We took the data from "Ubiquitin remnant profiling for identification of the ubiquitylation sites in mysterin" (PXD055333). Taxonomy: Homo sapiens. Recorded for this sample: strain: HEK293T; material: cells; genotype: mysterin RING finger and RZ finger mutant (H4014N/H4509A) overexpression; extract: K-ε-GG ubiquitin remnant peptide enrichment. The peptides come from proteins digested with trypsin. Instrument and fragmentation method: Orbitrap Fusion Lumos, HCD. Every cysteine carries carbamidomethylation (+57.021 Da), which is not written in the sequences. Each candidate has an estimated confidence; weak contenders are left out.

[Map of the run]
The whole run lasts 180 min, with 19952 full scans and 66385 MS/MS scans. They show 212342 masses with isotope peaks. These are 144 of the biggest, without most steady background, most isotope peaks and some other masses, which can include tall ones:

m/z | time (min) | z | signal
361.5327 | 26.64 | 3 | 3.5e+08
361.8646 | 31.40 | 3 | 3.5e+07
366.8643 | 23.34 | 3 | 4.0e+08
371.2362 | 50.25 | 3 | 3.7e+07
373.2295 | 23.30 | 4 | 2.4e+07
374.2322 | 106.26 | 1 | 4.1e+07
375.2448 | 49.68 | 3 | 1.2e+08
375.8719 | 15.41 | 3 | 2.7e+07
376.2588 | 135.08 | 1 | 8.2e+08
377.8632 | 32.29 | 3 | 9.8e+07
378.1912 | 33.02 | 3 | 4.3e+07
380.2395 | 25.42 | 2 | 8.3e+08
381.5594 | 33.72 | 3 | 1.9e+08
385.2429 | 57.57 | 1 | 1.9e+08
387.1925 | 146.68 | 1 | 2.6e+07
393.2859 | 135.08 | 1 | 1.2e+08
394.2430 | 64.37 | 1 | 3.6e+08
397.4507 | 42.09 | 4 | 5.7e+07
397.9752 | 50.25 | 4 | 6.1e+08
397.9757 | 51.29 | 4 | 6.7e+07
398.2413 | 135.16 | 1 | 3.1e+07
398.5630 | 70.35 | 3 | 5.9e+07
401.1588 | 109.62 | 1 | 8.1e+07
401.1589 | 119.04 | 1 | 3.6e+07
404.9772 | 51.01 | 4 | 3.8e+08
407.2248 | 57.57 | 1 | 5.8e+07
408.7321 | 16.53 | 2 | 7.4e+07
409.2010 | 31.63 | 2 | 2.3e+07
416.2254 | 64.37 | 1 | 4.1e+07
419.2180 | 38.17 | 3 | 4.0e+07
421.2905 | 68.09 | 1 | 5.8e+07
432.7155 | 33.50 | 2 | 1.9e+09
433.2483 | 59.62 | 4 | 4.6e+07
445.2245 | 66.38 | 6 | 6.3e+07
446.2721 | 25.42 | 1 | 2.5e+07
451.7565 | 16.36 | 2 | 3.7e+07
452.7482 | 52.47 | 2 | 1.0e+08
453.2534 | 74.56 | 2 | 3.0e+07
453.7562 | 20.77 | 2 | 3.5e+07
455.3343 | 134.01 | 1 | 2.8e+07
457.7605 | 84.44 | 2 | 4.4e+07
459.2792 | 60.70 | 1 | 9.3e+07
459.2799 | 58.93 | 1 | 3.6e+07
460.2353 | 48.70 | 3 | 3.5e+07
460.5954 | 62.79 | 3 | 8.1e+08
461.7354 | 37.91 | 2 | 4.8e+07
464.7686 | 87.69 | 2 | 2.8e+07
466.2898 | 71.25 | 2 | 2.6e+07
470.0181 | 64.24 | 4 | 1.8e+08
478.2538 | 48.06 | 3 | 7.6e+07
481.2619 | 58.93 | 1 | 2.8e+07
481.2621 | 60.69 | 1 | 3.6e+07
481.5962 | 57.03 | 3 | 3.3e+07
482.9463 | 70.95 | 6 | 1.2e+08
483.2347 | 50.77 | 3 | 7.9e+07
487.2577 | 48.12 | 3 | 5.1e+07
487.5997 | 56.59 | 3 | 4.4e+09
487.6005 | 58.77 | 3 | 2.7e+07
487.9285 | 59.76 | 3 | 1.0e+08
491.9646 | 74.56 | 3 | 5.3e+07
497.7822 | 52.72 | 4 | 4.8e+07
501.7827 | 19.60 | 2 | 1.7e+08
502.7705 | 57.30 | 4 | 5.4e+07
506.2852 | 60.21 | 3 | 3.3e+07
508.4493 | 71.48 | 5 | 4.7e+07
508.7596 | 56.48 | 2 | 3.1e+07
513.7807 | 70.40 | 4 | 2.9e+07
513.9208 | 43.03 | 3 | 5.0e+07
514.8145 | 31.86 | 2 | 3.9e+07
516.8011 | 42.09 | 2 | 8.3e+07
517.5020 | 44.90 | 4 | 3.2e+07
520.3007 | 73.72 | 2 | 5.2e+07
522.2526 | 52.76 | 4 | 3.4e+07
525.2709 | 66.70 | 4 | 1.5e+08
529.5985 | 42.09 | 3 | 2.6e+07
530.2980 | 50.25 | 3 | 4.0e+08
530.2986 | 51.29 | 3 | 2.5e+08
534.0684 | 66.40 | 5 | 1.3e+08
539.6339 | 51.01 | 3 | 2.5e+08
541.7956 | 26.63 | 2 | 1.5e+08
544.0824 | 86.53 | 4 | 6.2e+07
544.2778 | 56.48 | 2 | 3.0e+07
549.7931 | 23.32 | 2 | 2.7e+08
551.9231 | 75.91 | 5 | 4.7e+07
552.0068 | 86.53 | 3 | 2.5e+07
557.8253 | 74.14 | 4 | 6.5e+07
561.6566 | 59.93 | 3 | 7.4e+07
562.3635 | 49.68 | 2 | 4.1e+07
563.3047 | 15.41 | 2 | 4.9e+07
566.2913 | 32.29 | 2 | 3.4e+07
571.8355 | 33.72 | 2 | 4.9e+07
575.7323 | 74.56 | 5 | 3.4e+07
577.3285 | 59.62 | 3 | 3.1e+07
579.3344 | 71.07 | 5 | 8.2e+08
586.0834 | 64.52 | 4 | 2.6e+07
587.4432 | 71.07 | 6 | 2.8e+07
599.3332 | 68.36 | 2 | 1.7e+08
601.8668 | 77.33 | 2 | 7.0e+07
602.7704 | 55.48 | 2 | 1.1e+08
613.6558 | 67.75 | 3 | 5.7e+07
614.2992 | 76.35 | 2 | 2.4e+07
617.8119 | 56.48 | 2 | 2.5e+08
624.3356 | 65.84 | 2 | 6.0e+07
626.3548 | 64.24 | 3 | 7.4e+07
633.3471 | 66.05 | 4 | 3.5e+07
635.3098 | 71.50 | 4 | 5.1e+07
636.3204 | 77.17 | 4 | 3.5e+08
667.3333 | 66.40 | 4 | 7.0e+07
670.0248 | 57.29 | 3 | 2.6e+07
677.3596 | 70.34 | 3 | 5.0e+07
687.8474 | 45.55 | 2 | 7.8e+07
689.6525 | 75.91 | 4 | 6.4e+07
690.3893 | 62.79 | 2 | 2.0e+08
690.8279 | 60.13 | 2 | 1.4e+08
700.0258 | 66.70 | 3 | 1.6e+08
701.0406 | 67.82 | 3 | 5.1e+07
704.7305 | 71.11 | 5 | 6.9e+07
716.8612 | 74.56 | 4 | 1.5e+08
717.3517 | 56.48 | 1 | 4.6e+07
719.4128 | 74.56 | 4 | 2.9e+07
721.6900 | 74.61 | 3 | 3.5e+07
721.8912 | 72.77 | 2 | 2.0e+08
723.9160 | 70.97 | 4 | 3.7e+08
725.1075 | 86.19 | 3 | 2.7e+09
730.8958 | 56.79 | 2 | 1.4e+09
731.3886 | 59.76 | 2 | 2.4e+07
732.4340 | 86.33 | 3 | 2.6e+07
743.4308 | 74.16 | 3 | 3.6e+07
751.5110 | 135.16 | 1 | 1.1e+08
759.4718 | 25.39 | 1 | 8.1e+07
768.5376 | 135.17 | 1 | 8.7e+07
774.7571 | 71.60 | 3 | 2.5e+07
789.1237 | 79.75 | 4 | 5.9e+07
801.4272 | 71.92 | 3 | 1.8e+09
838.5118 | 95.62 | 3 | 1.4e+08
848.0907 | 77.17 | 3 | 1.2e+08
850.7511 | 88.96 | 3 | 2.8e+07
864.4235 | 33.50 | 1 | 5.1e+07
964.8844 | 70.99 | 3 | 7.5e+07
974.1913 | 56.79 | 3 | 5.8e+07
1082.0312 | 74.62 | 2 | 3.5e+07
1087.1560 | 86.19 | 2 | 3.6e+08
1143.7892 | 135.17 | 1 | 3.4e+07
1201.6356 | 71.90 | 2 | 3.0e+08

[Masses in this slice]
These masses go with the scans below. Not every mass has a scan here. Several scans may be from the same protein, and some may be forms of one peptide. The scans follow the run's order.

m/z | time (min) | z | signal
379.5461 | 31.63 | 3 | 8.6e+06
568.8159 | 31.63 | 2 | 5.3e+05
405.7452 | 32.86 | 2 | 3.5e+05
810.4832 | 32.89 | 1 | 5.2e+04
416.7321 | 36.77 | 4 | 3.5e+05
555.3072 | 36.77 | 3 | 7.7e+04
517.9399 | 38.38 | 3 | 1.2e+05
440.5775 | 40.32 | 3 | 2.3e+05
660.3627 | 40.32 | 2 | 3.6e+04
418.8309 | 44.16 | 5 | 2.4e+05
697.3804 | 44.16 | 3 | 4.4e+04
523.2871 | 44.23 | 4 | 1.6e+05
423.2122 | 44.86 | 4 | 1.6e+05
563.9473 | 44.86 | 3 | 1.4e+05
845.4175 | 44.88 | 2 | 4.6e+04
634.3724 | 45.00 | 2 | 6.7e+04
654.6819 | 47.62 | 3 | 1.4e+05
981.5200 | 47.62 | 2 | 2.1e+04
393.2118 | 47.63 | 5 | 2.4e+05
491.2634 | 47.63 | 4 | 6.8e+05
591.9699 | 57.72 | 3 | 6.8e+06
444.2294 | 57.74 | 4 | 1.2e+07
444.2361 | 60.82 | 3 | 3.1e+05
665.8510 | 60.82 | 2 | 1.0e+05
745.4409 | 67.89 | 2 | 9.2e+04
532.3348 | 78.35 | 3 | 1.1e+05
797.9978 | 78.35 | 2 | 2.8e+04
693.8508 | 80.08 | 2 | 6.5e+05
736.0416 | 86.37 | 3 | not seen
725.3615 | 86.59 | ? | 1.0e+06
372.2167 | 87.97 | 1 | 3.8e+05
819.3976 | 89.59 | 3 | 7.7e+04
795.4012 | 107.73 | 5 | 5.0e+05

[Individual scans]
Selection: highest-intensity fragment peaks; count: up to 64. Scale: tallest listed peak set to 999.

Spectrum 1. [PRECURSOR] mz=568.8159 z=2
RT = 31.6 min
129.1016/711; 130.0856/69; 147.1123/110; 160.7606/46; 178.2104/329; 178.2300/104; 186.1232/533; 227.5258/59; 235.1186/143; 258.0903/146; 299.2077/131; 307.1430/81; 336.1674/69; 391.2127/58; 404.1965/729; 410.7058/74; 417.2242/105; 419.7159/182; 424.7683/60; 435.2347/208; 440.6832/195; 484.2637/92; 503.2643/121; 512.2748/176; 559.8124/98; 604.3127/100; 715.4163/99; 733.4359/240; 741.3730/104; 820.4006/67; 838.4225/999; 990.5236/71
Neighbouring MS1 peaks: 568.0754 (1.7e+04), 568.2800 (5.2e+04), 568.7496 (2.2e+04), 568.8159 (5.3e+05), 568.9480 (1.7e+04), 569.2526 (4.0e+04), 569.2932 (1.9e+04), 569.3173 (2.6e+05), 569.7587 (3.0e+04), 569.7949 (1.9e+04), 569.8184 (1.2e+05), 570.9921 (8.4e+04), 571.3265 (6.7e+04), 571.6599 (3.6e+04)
Peak labels:
147.1123  y1
307.1430  y2
404.1965  y3
503.2643  y4
604.3127  y5
741.3730  y6
838.4225  y7
419.7159  y7++
512.2748  y9++
299.2077  b3
733.4359  b7
990.5236  b9
129.1016  y1-H2O
130.0856  y1-NH3
410.7058  y7-H2O++
559.8124  parent-H2O++
186.1232  int. GK
235.1186  int. PH
258.0903  int. PC
336.1674  int. PHT
435.2347  int. PHTV
Putative IDs:
* IGKPHTVPCK - secure

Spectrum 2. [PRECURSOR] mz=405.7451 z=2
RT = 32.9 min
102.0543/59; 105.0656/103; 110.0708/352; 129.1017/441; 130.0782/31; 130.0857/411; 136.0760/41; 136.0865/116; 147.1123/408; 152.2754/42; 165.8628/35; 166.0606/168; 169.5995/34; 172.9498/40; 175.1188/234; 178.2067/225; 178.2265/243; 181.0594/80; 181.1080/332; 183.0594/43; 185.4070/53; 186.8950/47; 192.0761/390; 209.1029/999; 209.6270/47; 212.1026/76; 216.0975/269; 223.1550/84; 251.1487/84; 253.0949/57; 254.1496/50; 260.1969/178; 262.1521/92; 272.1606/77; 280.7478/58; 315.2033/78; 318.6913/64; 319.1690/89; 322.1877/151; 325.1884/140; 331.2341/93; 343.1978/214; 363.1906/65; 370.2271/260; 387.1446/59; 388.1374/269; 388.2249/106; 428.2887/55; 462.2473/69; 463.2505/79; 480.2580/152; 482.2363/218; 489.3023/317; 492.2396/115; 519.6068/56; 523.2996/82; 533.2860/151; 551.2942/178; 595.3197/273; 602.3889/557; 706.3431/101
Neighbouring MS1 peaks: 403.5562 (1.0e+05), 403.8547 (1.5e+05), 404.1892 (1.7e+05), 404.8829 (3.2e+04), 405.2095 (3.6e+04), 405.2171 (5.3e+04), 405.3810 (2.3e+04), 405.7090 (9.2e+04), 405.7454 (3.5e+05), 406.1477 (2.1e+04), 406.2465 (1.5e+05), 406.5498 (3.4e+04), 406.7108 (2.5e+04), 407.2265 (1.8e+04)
Peak labels:
147.1123  y1
260.1969  y2
331.2341  y3
489.3023  y5
602.3889  y6
370.2271  y7++
209.1029  b2
322.1877  b3
480.2580  b5
551.2942  b6
129.1017  y1-H2O
130.0857  y1-NH3
462.2473  b5-H2O
533.2860  b6-H2O
181.1080  a2
523.2996  a6
223.1550  int. HL-CO
251.1487  int. HL
254.1496  int. LGT-H2O
272.1606  int. LGT
343.1978  int. LGTA
110.0708  immonium H
Putative IDs:
* AHLGTALK - secure

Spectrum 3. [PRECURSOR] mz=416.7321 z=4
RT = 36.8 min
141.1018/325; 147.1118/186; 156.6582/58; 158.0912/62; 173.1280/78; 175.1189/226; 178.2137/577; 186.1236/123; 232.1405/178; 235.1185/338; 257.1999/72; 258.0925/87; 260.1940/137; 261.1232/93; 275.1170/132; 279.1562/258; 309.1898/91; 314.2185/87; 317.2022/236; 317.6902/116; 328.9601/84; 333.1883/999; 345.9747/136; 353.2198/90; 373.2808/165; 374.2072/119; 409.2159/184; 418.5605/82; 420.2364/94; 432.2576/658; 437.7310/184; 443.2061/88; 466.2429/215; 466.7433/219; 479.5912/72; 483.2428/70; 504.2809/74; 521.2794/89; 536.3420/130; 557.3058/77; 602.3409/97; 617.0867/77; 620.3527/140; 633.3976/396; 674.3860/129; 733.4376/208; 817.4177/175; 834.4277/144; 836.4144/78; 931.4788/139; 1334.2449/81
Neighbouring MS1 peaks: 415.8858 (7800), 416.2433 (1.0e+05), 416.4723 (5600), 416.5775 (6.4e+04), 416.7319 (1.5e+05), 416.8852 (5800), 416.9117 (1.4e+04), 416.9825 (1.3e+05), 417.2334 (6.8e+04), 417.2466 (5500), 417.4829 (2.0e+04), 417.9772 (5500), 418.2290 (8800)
Against scan 1, the neutral mass is about 527.28 Da heavier. The peaks in common include scan 1's b7. Shifted by that mass: that scan's y2 to 834.4277 (y6 here), y3 to 931.4788 (y7 here).
Peak labels:
175.1189  y1
232.1405  y2
333.1883  y3
432.2576  y4
834.4277  y6
931.4788  y7
466.2429  y7++
374.2072  y12++++
317.6902  b6++
733.4376  b7
158.0912  y1-NH3
141.1018  b3-H2O++
420.2364  int. GKPH
466.7433  y7++ M+1
Putative IDs:
* IGKPHTVPCK[GG]VTGR - secure

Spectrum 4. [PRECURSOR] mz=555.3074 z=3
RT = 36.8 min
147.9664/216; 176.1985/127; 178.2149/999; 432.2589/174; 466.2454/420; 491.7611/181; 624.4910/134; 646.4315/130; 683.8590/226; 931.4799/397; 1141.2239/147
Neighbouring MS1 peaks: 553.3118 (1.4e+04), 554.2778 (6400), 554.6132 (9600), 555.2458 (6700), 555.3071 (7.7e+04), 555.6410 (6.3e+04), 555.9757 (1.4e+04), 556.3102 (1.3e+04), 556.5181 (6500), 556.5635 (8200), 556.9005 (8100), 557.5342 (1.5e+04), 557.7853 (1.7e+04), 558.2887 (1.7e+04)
The same neutral mass as scan 3, in a different charge state and at about the same time. Shared peaks include scan 3's y4, y7 and y7++.
Peak labels:
432.2589  y4
931.4799  y7
466.2454  y7++
Putative IDs:
* IGKPHTVPCK[GG]VTGR - uncertain

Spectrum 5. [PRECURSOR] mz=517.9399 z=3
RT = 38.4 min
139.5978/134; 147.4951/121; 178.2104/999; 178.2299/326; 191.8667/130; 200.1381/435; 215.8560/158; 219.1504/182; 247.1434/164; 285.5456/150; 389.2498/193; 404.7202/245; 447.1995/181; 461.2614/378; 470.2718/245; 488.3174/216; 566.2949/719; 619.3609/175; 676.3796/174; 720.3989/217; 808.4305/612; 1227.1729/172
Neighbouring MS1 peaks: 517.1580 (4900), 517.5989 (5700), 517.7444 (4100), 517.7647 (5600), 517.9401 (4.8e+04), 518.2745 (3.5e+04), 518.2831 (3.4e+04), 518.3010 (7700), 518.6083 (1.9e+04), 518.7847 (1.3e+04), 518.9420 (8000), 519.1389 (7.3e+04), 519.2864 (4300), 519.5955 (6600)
Peak labels:
389.2498  y2
488.3174  y3
619.3609  y4
720.3989  y5
200.1381  b2
Putative IDs:
* AKLDSSETTMVK[GG]K - favoured
* AKLDSSETTMVKK[GG] - outside chance
Too few site-determining ions to place the modification firmly.

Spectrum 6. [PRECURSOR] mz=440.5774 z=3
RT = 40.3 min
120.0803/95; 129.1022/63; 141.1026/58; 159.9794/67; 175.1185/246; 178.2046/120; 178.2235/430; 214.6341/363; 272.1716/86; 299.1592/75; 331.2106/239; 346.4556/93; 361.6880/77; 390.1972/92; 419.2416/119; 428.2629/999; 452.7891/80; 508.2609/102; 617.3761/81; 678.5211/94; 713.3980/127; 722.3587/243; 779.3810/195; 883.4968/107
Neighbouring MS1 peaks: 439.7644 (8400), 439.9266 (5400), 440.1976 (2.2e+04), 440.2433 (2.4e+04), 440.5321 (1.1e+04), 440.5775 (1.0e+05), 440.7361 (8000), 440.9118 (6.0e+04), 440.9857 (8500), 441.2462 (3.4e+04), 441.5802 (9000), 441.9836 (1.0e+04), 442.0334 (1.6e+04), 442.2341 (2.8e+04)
Peak labels:
175.1185  y1
331.2106  y3
428.2629  y4
214.6341  y4++
713.3980  y7
883.4968  y9
508.2609  b4
779.3810  b7
390.1972  b7++
272.1716  a2
Putative IDs:
* K[GG]GHAVGDIPGVR - secure

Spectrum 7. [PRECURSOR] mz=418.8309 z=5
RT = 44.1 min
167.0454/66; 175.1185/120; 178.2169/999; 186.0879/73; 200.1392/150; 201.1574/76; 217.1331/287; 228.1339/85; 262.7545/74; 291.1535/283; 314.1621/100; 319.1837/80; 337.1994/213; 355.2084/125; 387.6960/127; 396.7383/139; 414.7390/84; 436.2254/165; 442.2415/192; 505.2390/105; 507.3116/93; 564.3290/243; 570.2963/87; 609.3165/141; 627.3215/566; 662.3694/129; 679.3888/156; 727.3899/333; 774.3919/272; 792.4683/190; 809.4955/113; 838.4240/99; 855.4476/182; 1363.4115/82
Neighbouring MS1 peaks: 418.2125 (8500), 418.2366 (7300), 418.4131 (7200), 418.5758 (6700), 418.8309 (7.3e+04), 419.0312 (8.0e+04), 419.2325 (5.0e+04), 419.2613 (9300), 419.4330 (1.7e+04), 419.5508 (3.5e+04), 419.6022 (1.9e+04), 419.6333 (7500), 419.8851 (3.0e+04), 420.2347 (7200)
Peak labels:
355.2084  y3
442.2415  y4
570.2963  y6
627.3215  y7
314.1621  y7++
774.3919  y8
387.6960  y8++
436.2254  y9++
291.1535  y9+++
200.1392  b2
337.1994  b3
507.3116  b5
679.3888  b7
792.4683  b8
396.7383  b8++
609.3165  y7-H2O
319.1837  b3-H2O
217.1331  b4-NH3++
662.3694  b7-NH3
186.0879  int. AN
Putative IDs:
* KAHLGTALK[GG]ANPFGGASHAK - secure

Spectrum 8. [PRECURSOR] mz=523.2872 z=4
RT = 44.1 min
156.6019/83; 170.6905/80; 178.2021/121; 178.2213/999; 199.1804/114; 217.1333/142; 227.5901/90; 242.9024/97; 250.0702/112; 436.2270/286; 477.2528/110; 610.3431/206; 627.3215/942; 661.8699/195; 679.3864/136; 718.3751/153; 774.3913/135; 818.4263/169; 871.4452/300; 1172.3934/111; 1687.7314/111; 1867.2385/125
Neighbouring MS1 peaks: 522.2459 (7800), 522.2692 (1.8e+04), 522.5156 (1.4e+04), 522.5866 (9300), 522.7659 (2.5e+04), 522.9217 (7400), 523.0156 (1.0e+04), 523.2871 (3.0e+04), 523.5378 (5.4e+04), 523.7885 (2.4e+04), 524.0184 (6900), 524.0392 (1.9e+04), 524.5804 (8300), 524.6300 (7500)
Same neutral mass as scan 7, at another charge and at about the same time. Shared peaks include scan 7's b7, y7, y8 and y9++.
Peak labels:
627.3215  y7
774.3913  y8
871.4452  y9
436.2270  y9++
679.3864  b7
610.3431  b11++
217.1333  b4-NH3++
Putative IDs:
* KAHLGTALK[GG]ANPFGGASHAK - uncertain
* K[GG]AHLGTALKANPFGGASHAK - outside chance
Too few site-determining ions to place the modification firmly.

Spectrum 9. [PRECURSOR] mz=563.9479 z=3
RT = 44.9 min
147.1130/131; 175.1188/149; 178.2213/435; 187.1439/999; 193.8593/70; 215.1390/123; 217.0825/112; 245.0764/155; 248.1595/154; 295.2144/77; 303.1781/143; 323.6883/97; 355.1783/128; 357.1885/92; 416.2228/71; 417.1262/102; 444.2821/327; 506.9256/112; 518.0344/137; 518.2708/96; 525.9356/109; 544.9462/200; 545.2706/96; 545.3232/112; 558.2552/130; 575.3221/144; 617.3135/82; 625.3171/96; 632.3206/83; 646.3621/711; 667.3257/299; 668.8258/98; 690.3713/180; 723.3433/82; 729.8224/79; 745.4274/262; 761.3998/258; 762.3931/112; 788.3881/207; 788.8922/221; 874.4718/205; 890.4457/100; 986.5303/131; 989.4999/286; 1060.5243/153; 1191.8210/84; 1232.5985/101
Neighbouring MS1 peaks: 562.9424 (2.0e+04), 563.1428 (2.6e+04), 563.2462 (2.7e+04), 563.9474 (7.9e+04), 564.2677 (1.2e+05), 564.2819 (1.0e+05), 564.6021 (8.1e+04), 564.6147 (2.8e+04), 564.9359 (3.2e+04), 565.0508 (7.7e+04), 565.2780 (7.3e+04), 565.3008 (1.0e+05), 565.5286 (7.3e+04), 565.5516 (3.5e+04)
Peak labels:
147.1130  y1
248.1595  y2
444.2821  y4
575.3221  y5
761.3998  y6
890.4457  y7
667.3257  y11++
788.3881  y12++
525.9356  y12+++
357.1885  b3
558.2552  b9++
788.8922  y12++ M+1
Putative IDs:
* GGK[GG]AEDKEWMPVTK - secure

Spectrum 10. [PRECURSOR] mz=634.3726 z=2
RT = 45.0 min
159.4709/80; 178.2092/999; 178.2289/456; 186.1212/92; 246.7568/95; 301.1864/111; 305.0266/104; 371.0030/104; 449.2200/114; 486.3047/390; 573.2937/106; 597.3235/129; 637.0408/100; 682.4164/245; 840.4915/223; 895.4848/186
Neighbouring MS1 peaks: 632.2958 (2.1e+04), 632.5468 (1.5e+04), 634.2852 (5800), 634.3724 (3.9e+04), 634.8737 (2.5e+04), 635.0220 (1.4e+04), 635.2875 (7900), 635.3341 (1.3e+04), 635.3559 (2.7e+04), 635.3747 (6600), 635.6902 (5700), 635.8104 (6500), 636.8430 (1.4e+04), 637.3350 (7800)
Peak labels:
486.3047  y3
682.4164  y5
840.4915  y7
Putative IDs:
* GTGIVSAPVPK[GG]K - favoured
* GTGIVSAPVPKK[GG] - outside chance
Too few site-determining ions to place the modification firmly.

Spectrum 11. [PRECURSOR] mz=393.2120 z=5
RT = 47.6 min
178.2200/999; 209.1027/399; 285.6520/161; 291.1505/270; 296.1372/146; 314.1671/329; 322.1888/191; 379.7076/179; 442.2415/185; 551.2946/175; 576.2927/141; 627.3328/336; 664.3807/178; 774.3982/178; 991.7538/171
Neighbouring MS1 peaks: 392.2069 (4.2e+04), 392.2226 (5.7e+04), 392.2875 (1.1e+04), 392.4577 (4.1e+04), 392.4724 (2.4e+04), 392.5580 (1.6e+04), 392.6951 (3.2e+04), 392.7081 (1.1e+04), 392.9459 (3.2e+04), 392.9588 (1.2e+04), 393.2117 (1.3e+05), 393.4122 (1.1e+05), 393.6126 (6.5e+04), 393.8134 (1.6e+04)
Against scan 7, this peptide measures about 128.09 Da lighter. The peaks in common include scan 7's y4, y7, y7++, y8 and y9+++. Shifted by that mass: that scan's b3 to 209.1027 (b2 here), b7 to 551.2946 (b6 here), b8 to 664.3807 (b7 here).
Peak labels:
442.2415  y4
285.6520  y6++
627.3328  y7
314.1671  y7++
774.3982  y8
291.1505  y9+++
209.1027  b2
322.1888  b3
551.2946  b6
664.3807  b7
296.1372  int. ASH
Putative IDs:
* AHLGTALK[GG]ANPFGGASHAK - secure

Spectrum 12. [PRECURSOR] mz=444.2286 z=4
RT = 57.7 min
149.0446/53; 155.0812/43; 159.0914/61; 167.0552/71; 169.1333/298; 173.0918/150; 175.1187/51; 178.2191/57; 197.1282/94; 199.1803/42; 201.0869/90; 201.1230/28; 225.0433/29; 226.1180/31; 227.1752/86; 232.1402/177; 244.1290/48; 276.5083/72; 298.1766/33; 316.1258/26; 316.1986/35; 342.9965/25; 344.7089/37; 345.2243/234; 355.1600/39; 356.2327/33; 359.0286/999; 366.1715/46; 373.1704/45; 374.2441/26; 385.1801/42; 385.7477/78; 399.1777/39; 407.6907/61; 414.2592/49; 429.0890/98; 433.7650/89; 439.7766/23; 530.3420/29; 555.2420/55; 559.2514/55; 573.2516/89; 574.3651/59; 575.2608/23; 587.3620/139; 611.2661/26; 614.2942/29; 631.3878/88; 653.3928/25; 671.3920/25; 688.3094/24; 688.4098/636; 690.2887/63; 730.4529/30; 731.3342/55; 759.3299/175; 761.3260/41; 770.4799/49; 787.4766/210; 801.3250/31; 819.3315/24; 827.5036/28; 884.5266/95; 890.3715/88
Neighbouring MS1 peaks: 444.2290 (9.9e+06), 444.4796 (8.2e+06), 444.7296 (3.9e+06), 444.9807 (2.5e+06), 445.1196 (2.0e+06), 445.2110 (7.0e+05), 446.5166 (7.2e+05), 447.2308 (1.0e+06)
Peak labels:
175.1187  y1
232.1402  y2
345.2243  y3
587.3620  y4
688.4098  y5
344.7089  y5++
787.4766  y6
884.5266  y7
201.0869  b2
573.2516  b5
759.3299  b6
890.3715  b7
433.7650  y7-H2O++
555.2420  b5-H2O
173.0918  a2
731.3342  a6
169.1333  int. PV-CO
197.1282  int. PV
201.1230  int. VT
244.1290  int. DK
298.1766  int. PVT
355.1600  int. EDK-H2O
373.1704  int. EDK
559.2514  int. DKEW
575.2608  int. KEWM
653.3928  int. PVTK[GG]L
159.0914  immonium W
Putative IDs:
* AEDKEWMPVTK[GG]LGR - secure

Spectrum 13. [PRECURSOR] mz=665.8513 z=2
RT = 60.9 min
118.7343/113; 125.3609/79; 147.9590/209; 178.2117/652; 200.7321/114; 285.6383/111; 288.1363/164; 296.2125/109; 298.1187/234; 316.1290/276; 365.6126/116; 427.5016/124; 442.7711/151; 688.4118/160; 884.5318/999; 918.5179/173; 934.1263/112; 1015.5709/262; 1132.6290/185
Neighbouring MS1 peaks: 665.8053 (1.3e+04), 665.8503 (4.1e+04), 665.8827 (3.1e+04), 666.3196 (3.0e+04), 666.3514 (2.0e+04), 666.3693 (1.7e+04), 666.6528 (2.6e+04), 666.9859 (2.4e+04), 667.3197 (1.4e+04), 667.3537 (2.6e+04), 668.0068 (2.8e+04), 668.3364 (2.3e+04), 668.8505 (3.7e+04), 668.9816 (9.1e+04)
Relative to scan 12, the neutral mass is about 443.20 Da lighter. The peaks in common include that scan's y5 and y7. Shifted by that mass: that scan's b6 to 316.1290 (b2 here).
Peak labels:
688.4118  y5
884.5318  y7
442.7711  y7++
1015.5709  y8
316.1290  b2
298.1187  b2-H2O
288.1363  a2
Putative IDs:
* EWMPVTK[GG]LGR - probable

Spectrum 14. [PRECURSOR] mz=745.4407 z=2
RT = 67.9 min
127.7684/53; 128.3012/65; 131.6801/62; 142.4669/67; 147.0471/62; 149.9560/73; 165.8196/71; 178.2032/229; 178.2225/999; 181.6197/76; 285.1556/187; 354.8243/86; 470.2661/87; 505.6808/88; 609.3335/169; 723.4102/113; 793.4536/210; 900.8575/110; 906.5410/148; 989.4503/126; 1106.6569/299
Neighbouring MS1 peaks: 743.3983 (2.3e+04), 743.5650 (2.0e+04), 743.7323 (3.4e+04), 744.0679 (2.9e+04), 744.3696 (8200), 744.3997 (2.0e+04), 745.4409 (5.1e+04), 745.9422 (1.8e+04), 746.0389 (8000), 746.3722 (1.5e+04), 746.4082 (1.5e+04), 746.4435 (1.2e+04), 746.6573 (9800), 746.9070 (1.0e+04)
Peak labels:
609.3335  y4
793.4536  y6
906.5410  y7
1106.6569  y9
285.1556  b3
Putative IDs:
* VANVSLLALYK[GG]GK - favoured
* VANVSLLALYKGK[GG] - outside chance
Too few site-determining ions to place the modification firmly.

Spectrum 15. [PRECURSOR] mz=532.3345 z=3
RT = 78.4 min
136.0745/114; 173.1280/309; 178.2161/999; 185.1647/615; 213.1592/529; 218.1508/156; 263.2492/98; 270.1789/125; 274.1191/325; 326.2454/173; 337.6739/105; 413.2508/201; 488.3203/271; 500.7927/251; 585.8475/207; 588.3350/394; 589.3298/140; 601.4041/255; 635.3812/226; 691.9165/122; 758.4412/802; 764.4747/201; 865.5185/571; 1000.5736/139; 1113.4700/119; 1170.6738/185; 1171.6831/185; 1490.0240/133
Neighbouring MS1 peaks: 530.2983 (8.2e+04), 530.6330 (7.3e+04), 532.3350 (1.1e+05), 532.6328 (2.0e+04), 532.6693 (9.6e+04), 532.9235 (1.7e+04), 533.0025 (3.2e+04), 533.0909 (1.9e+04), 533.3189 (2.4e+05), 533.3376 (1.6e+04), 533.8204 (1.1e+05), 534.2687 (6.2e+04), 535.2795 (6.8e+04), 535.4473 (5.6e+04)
Peak labels:
218.1508  y2
588.3350  y6
758.4412  y8
1000.5736  y9
500.7927  y9++
1170.6738  y11
585.8475  y11++
635.3812  y12++
691.9165  y13++
213.1592  b2
326.2454  b3
185.1647  a2
270.1789  int. LVG
413.2508  int. GLK[GG]
1171.6831  y11 M+1
Putative IDs:
* VLLVGLK[GG]GLGAEIAK - secure

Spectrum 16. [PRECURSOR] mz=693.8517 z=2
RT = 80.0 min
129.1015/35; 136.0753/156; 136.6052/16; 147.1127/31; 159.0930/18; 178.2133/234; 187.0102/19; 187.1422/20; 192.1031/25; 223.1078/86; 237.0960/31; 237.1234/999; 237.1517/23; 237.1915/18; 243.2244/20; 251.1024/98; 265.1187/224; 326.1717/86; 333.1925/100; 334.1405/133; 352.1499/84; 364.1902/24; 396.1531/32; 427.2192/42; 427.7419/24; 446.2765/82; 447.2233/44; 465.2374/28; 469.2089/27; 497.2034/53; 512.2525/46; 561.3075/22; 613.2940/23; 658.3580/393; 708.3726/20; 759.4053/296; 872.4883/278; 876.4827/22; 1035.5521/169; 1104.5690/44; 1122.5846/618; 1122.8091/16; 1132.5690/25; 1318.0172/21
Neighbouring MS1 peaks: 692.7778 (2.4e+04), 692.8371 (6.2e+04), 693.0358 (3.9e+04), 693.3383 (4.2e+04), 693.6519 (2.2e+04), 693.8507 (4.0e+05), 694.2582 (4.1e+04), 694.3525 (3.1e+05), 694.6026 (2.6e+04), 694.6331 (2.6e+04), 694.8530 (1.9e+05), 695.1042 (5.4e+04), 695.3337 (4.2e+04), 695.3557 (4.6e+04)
Peak labels:
147.1127  y1
333.1925  y2
446.2765  y3
561.3075  y4
658.3580  y5
759.4053  y6
872.4883  y7
1035.5521  y8
1122.5846  y9
265.1187  b2
352.1499  b3
129.1015  y1-H2O
427.7419  y7-H2O++
1104.5690  y9-H2O
334.1405  b3-H2O
497.2034  b4-H2O
237.1234  a2
223.1078  int. YS-CO
251.1024  int. YS
326.1717  int. PDL
364.1902  int. SYL
427.2192  int. LTPD
465.2374  int. SYLT
512.2525  int. PDLW
136.0753  immonium Y
159.0930  immonium W
Putative IDs:
* TYSYLTPDLWK - secure

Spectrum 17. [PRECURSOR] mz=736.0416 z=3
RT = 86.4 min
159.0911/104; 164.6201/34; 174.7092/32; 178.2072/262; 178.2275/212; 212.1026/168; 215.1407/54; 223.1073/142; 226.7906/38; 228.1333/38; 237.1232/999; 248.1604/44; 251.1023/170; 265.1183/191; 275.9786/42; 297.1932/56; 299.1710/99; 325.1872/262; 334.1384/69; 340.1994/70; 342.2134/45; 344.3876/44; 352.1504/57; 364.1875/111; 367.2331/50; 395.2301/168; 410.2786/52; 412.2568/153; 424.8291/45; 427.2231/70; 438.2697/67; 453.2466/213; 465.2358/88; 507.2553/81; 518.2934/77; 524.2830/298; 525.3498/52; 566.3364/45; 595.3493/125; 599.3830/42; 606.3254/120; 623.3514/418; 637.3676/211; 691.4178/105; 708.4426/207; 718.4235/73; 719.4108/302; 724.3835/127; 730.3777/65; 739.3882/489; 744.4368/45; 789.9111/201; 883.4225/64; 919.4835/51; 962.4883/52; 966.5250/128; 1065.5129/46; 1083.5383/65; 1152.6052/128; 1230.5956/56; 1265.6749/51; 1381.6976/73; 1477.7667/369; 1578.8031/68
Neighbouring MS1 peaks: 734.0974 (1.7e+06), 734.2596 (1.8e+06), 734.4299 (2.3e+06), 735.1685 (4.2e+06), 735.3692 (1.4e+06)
Compared with scan 16, the neutral mass is about 819.41 Da heavier. Shared peaks include that scan's b2 and b3. Moved by the same mass: scan 16's y1 to 966.5250 (y7 here), y2 to 1152.6052 (y8 here), y5 to 1477.7667 (y11 here), y6 to 1578.8031 (y12 here).
Peak labels:
248.1604  y2
395.2301  y3
595.3493  y5
724.3835  y6
966.5250  y7
1152.6052  y8
1477.7667  y11
739.3882  y11++
1578.8031  y12
789.9111  y12++
265.1183  b2
352.1504  b3
962.4883  y15-H2O++
334.1384  b3-H2O
237.1232  a2
215.1407  int. LT
223.1073  int. YS-CO
251.1023  int. YS
364.1875  int. SYL
465.2358  int. SYLT
159.0911  immonium W
Putative IDs:
* TYSYLTPDLWK[GG]ETVFTK - secure

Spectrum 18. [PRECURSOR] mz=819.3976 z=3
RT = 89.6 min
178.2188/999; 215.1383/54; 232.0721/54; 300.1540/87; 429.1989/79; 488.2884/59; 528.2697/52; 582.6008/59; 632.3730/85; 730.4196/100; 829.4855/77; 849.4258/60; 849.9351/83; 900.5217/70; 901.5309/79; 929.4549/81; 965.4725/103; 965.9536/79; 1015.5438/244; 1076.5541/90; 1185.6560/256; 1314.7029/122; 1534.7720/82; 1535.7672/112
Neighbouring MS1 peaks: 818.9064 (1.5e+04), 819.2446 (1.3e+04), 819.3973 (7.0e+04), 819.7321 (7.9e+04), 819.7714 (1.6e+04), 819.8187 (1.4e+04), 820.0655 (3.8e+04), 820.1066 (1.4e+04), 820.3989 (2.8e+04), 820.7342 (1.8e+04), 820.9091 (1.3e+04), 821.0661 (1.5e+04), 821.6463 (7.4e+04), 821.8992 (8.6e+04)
Peak labels:
488.2884  y4
730.4196  y5
829.4855  y6
900.5217  y7
1015.5438  y8
1185.6560  y10
1314.7029  y11
1534.7720  y13
849.4258  y14++
929.4549  y15++
300.1540  b3
429.1989  b4
528.2697  b5
849.9351  y14++ M+1
901.5309  y7 M+1
1535.7672  y13 M+1
Putative IDs:
* ADIEVACYGYEGIDAVK[GG]EALR - secure

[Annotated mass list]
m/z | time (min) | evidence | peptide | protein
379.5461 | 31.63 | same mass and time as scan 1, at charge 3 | IGKPHTVPCK | RPS2
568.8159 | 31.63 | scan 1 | IGKPHTVPCK | RPS2
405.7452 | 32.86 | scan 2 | AHLGTALK | RPS23
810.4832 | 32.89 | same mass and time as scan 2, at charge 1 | AHLGTALK | RPS23
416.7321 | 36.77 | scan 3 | IGKPHTVPCK[GG]VTGR | RPS2
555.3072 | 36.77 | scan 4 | IGKPHTVPCK[GG]VTGR (uncertain) | RPS2, if the peptide is right
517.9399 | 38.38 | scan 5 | AKLDSSETTMVK[GG]K (site uncertain) | SAE1
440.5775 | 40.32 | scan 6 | K[GG]GHAVGDIPGVR | RPS23
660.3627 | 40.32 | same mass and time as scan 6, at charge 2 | K[GG]GHAVGDIPGVR | RPS23
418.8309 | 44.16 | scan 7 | KAHLGTALK[GG]ANPFGGASHAK | RPS23
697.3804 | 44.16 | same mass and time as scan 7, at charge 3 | KAHLGTALK[GG]ANPFGGASHAK | RPS23
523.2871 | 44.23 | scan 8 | KAHLGTALK[GG]ANPFGGASHAK (uncertain) | RPS23, if the peptide is right
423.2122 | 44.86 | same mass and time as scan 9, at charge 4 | GGK[GG]AEDKEWMPVTK | RPS2
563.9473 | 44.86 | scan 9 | GGK[GG]AEDKEWMPVTK | RPS2
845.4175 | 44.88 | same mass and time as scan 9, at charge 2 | GGK[GG]AEDKEWMPVTK | RPS2
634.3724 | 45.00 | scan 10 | GTGIVSAPVPK[GG]K (site uncertain) | RPS2
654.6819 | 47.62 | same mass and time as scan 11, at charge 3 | AHLGTALK[GG]ANPFGGASHAK | RPS23
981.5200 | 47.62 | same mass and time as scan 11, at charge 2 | AHLGTALK[GG]ANPFGGASHAK | RPS23
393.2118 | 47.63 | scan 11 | AHLGTALK[GG]ANPFGGASHAK | RPS23
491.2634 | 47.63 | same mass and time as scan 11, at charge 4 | AHLGTALK[GG]ANPFGGASHAK | RPS23
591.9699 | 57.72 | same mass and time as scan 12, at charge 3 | AEDKEWMPVTK[GG]LGR | RPS2
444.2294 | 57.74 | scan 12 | AEDKEWMPVTK[GG]LGR | RPS2
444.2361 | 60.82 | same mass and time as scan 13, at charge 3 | EWMPVTK[GG]LGR | RPS2
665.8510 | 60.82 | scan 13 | EWMPVTK[GG]LGR | RPS2
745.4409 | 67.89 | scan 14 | VANVSLLALYK[GG]GK (site uncertain) | RPS23
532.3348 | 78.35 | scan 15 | VLLVGLK[GG]GLGAEIAK | SAE1
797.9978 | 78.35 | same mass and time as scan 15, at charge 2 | VLLVGLK[GG]GLGAEIAK | SAE1
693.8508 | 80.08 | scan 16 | TYSYLTPDLWK | RPS2
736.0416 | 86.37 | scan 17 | TYSYLTPDLWK[GG]ETVFTK | RPS2
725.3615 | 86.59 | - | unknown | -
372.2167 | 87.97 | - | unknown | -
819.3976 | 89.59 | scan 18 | ADIEVACYGYEGIDAVK[GG]EALR | EIF2S1
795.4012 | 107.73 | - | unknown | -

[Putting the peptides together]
- Scans 1, 3, 9, 10, 12, 13, 16 and 17: 8 peptides of Small ribosomal subunit protein uS5 (RPS2, P15880). These scans cover residues 52-68, 174-187, 201-212 and 247-263 of its 293 residues. Scan 4 may belong here too.
- Scans 2, 6, 7, 11 and 14: 5 peptides of Small ribosomal subunit protein uS12 (RPS23, P62266). These scans cover residues 29-48, 108-119 and 125-137 of its 143 residues. Scan 8 may belong here too.
- Scans 5 and 15: 2 peptides of SUMO-activating enzyme subunit 1 (SAE1, Q9UBE0). These scans cover residues 39-53 and 197-209 of its 346 residues.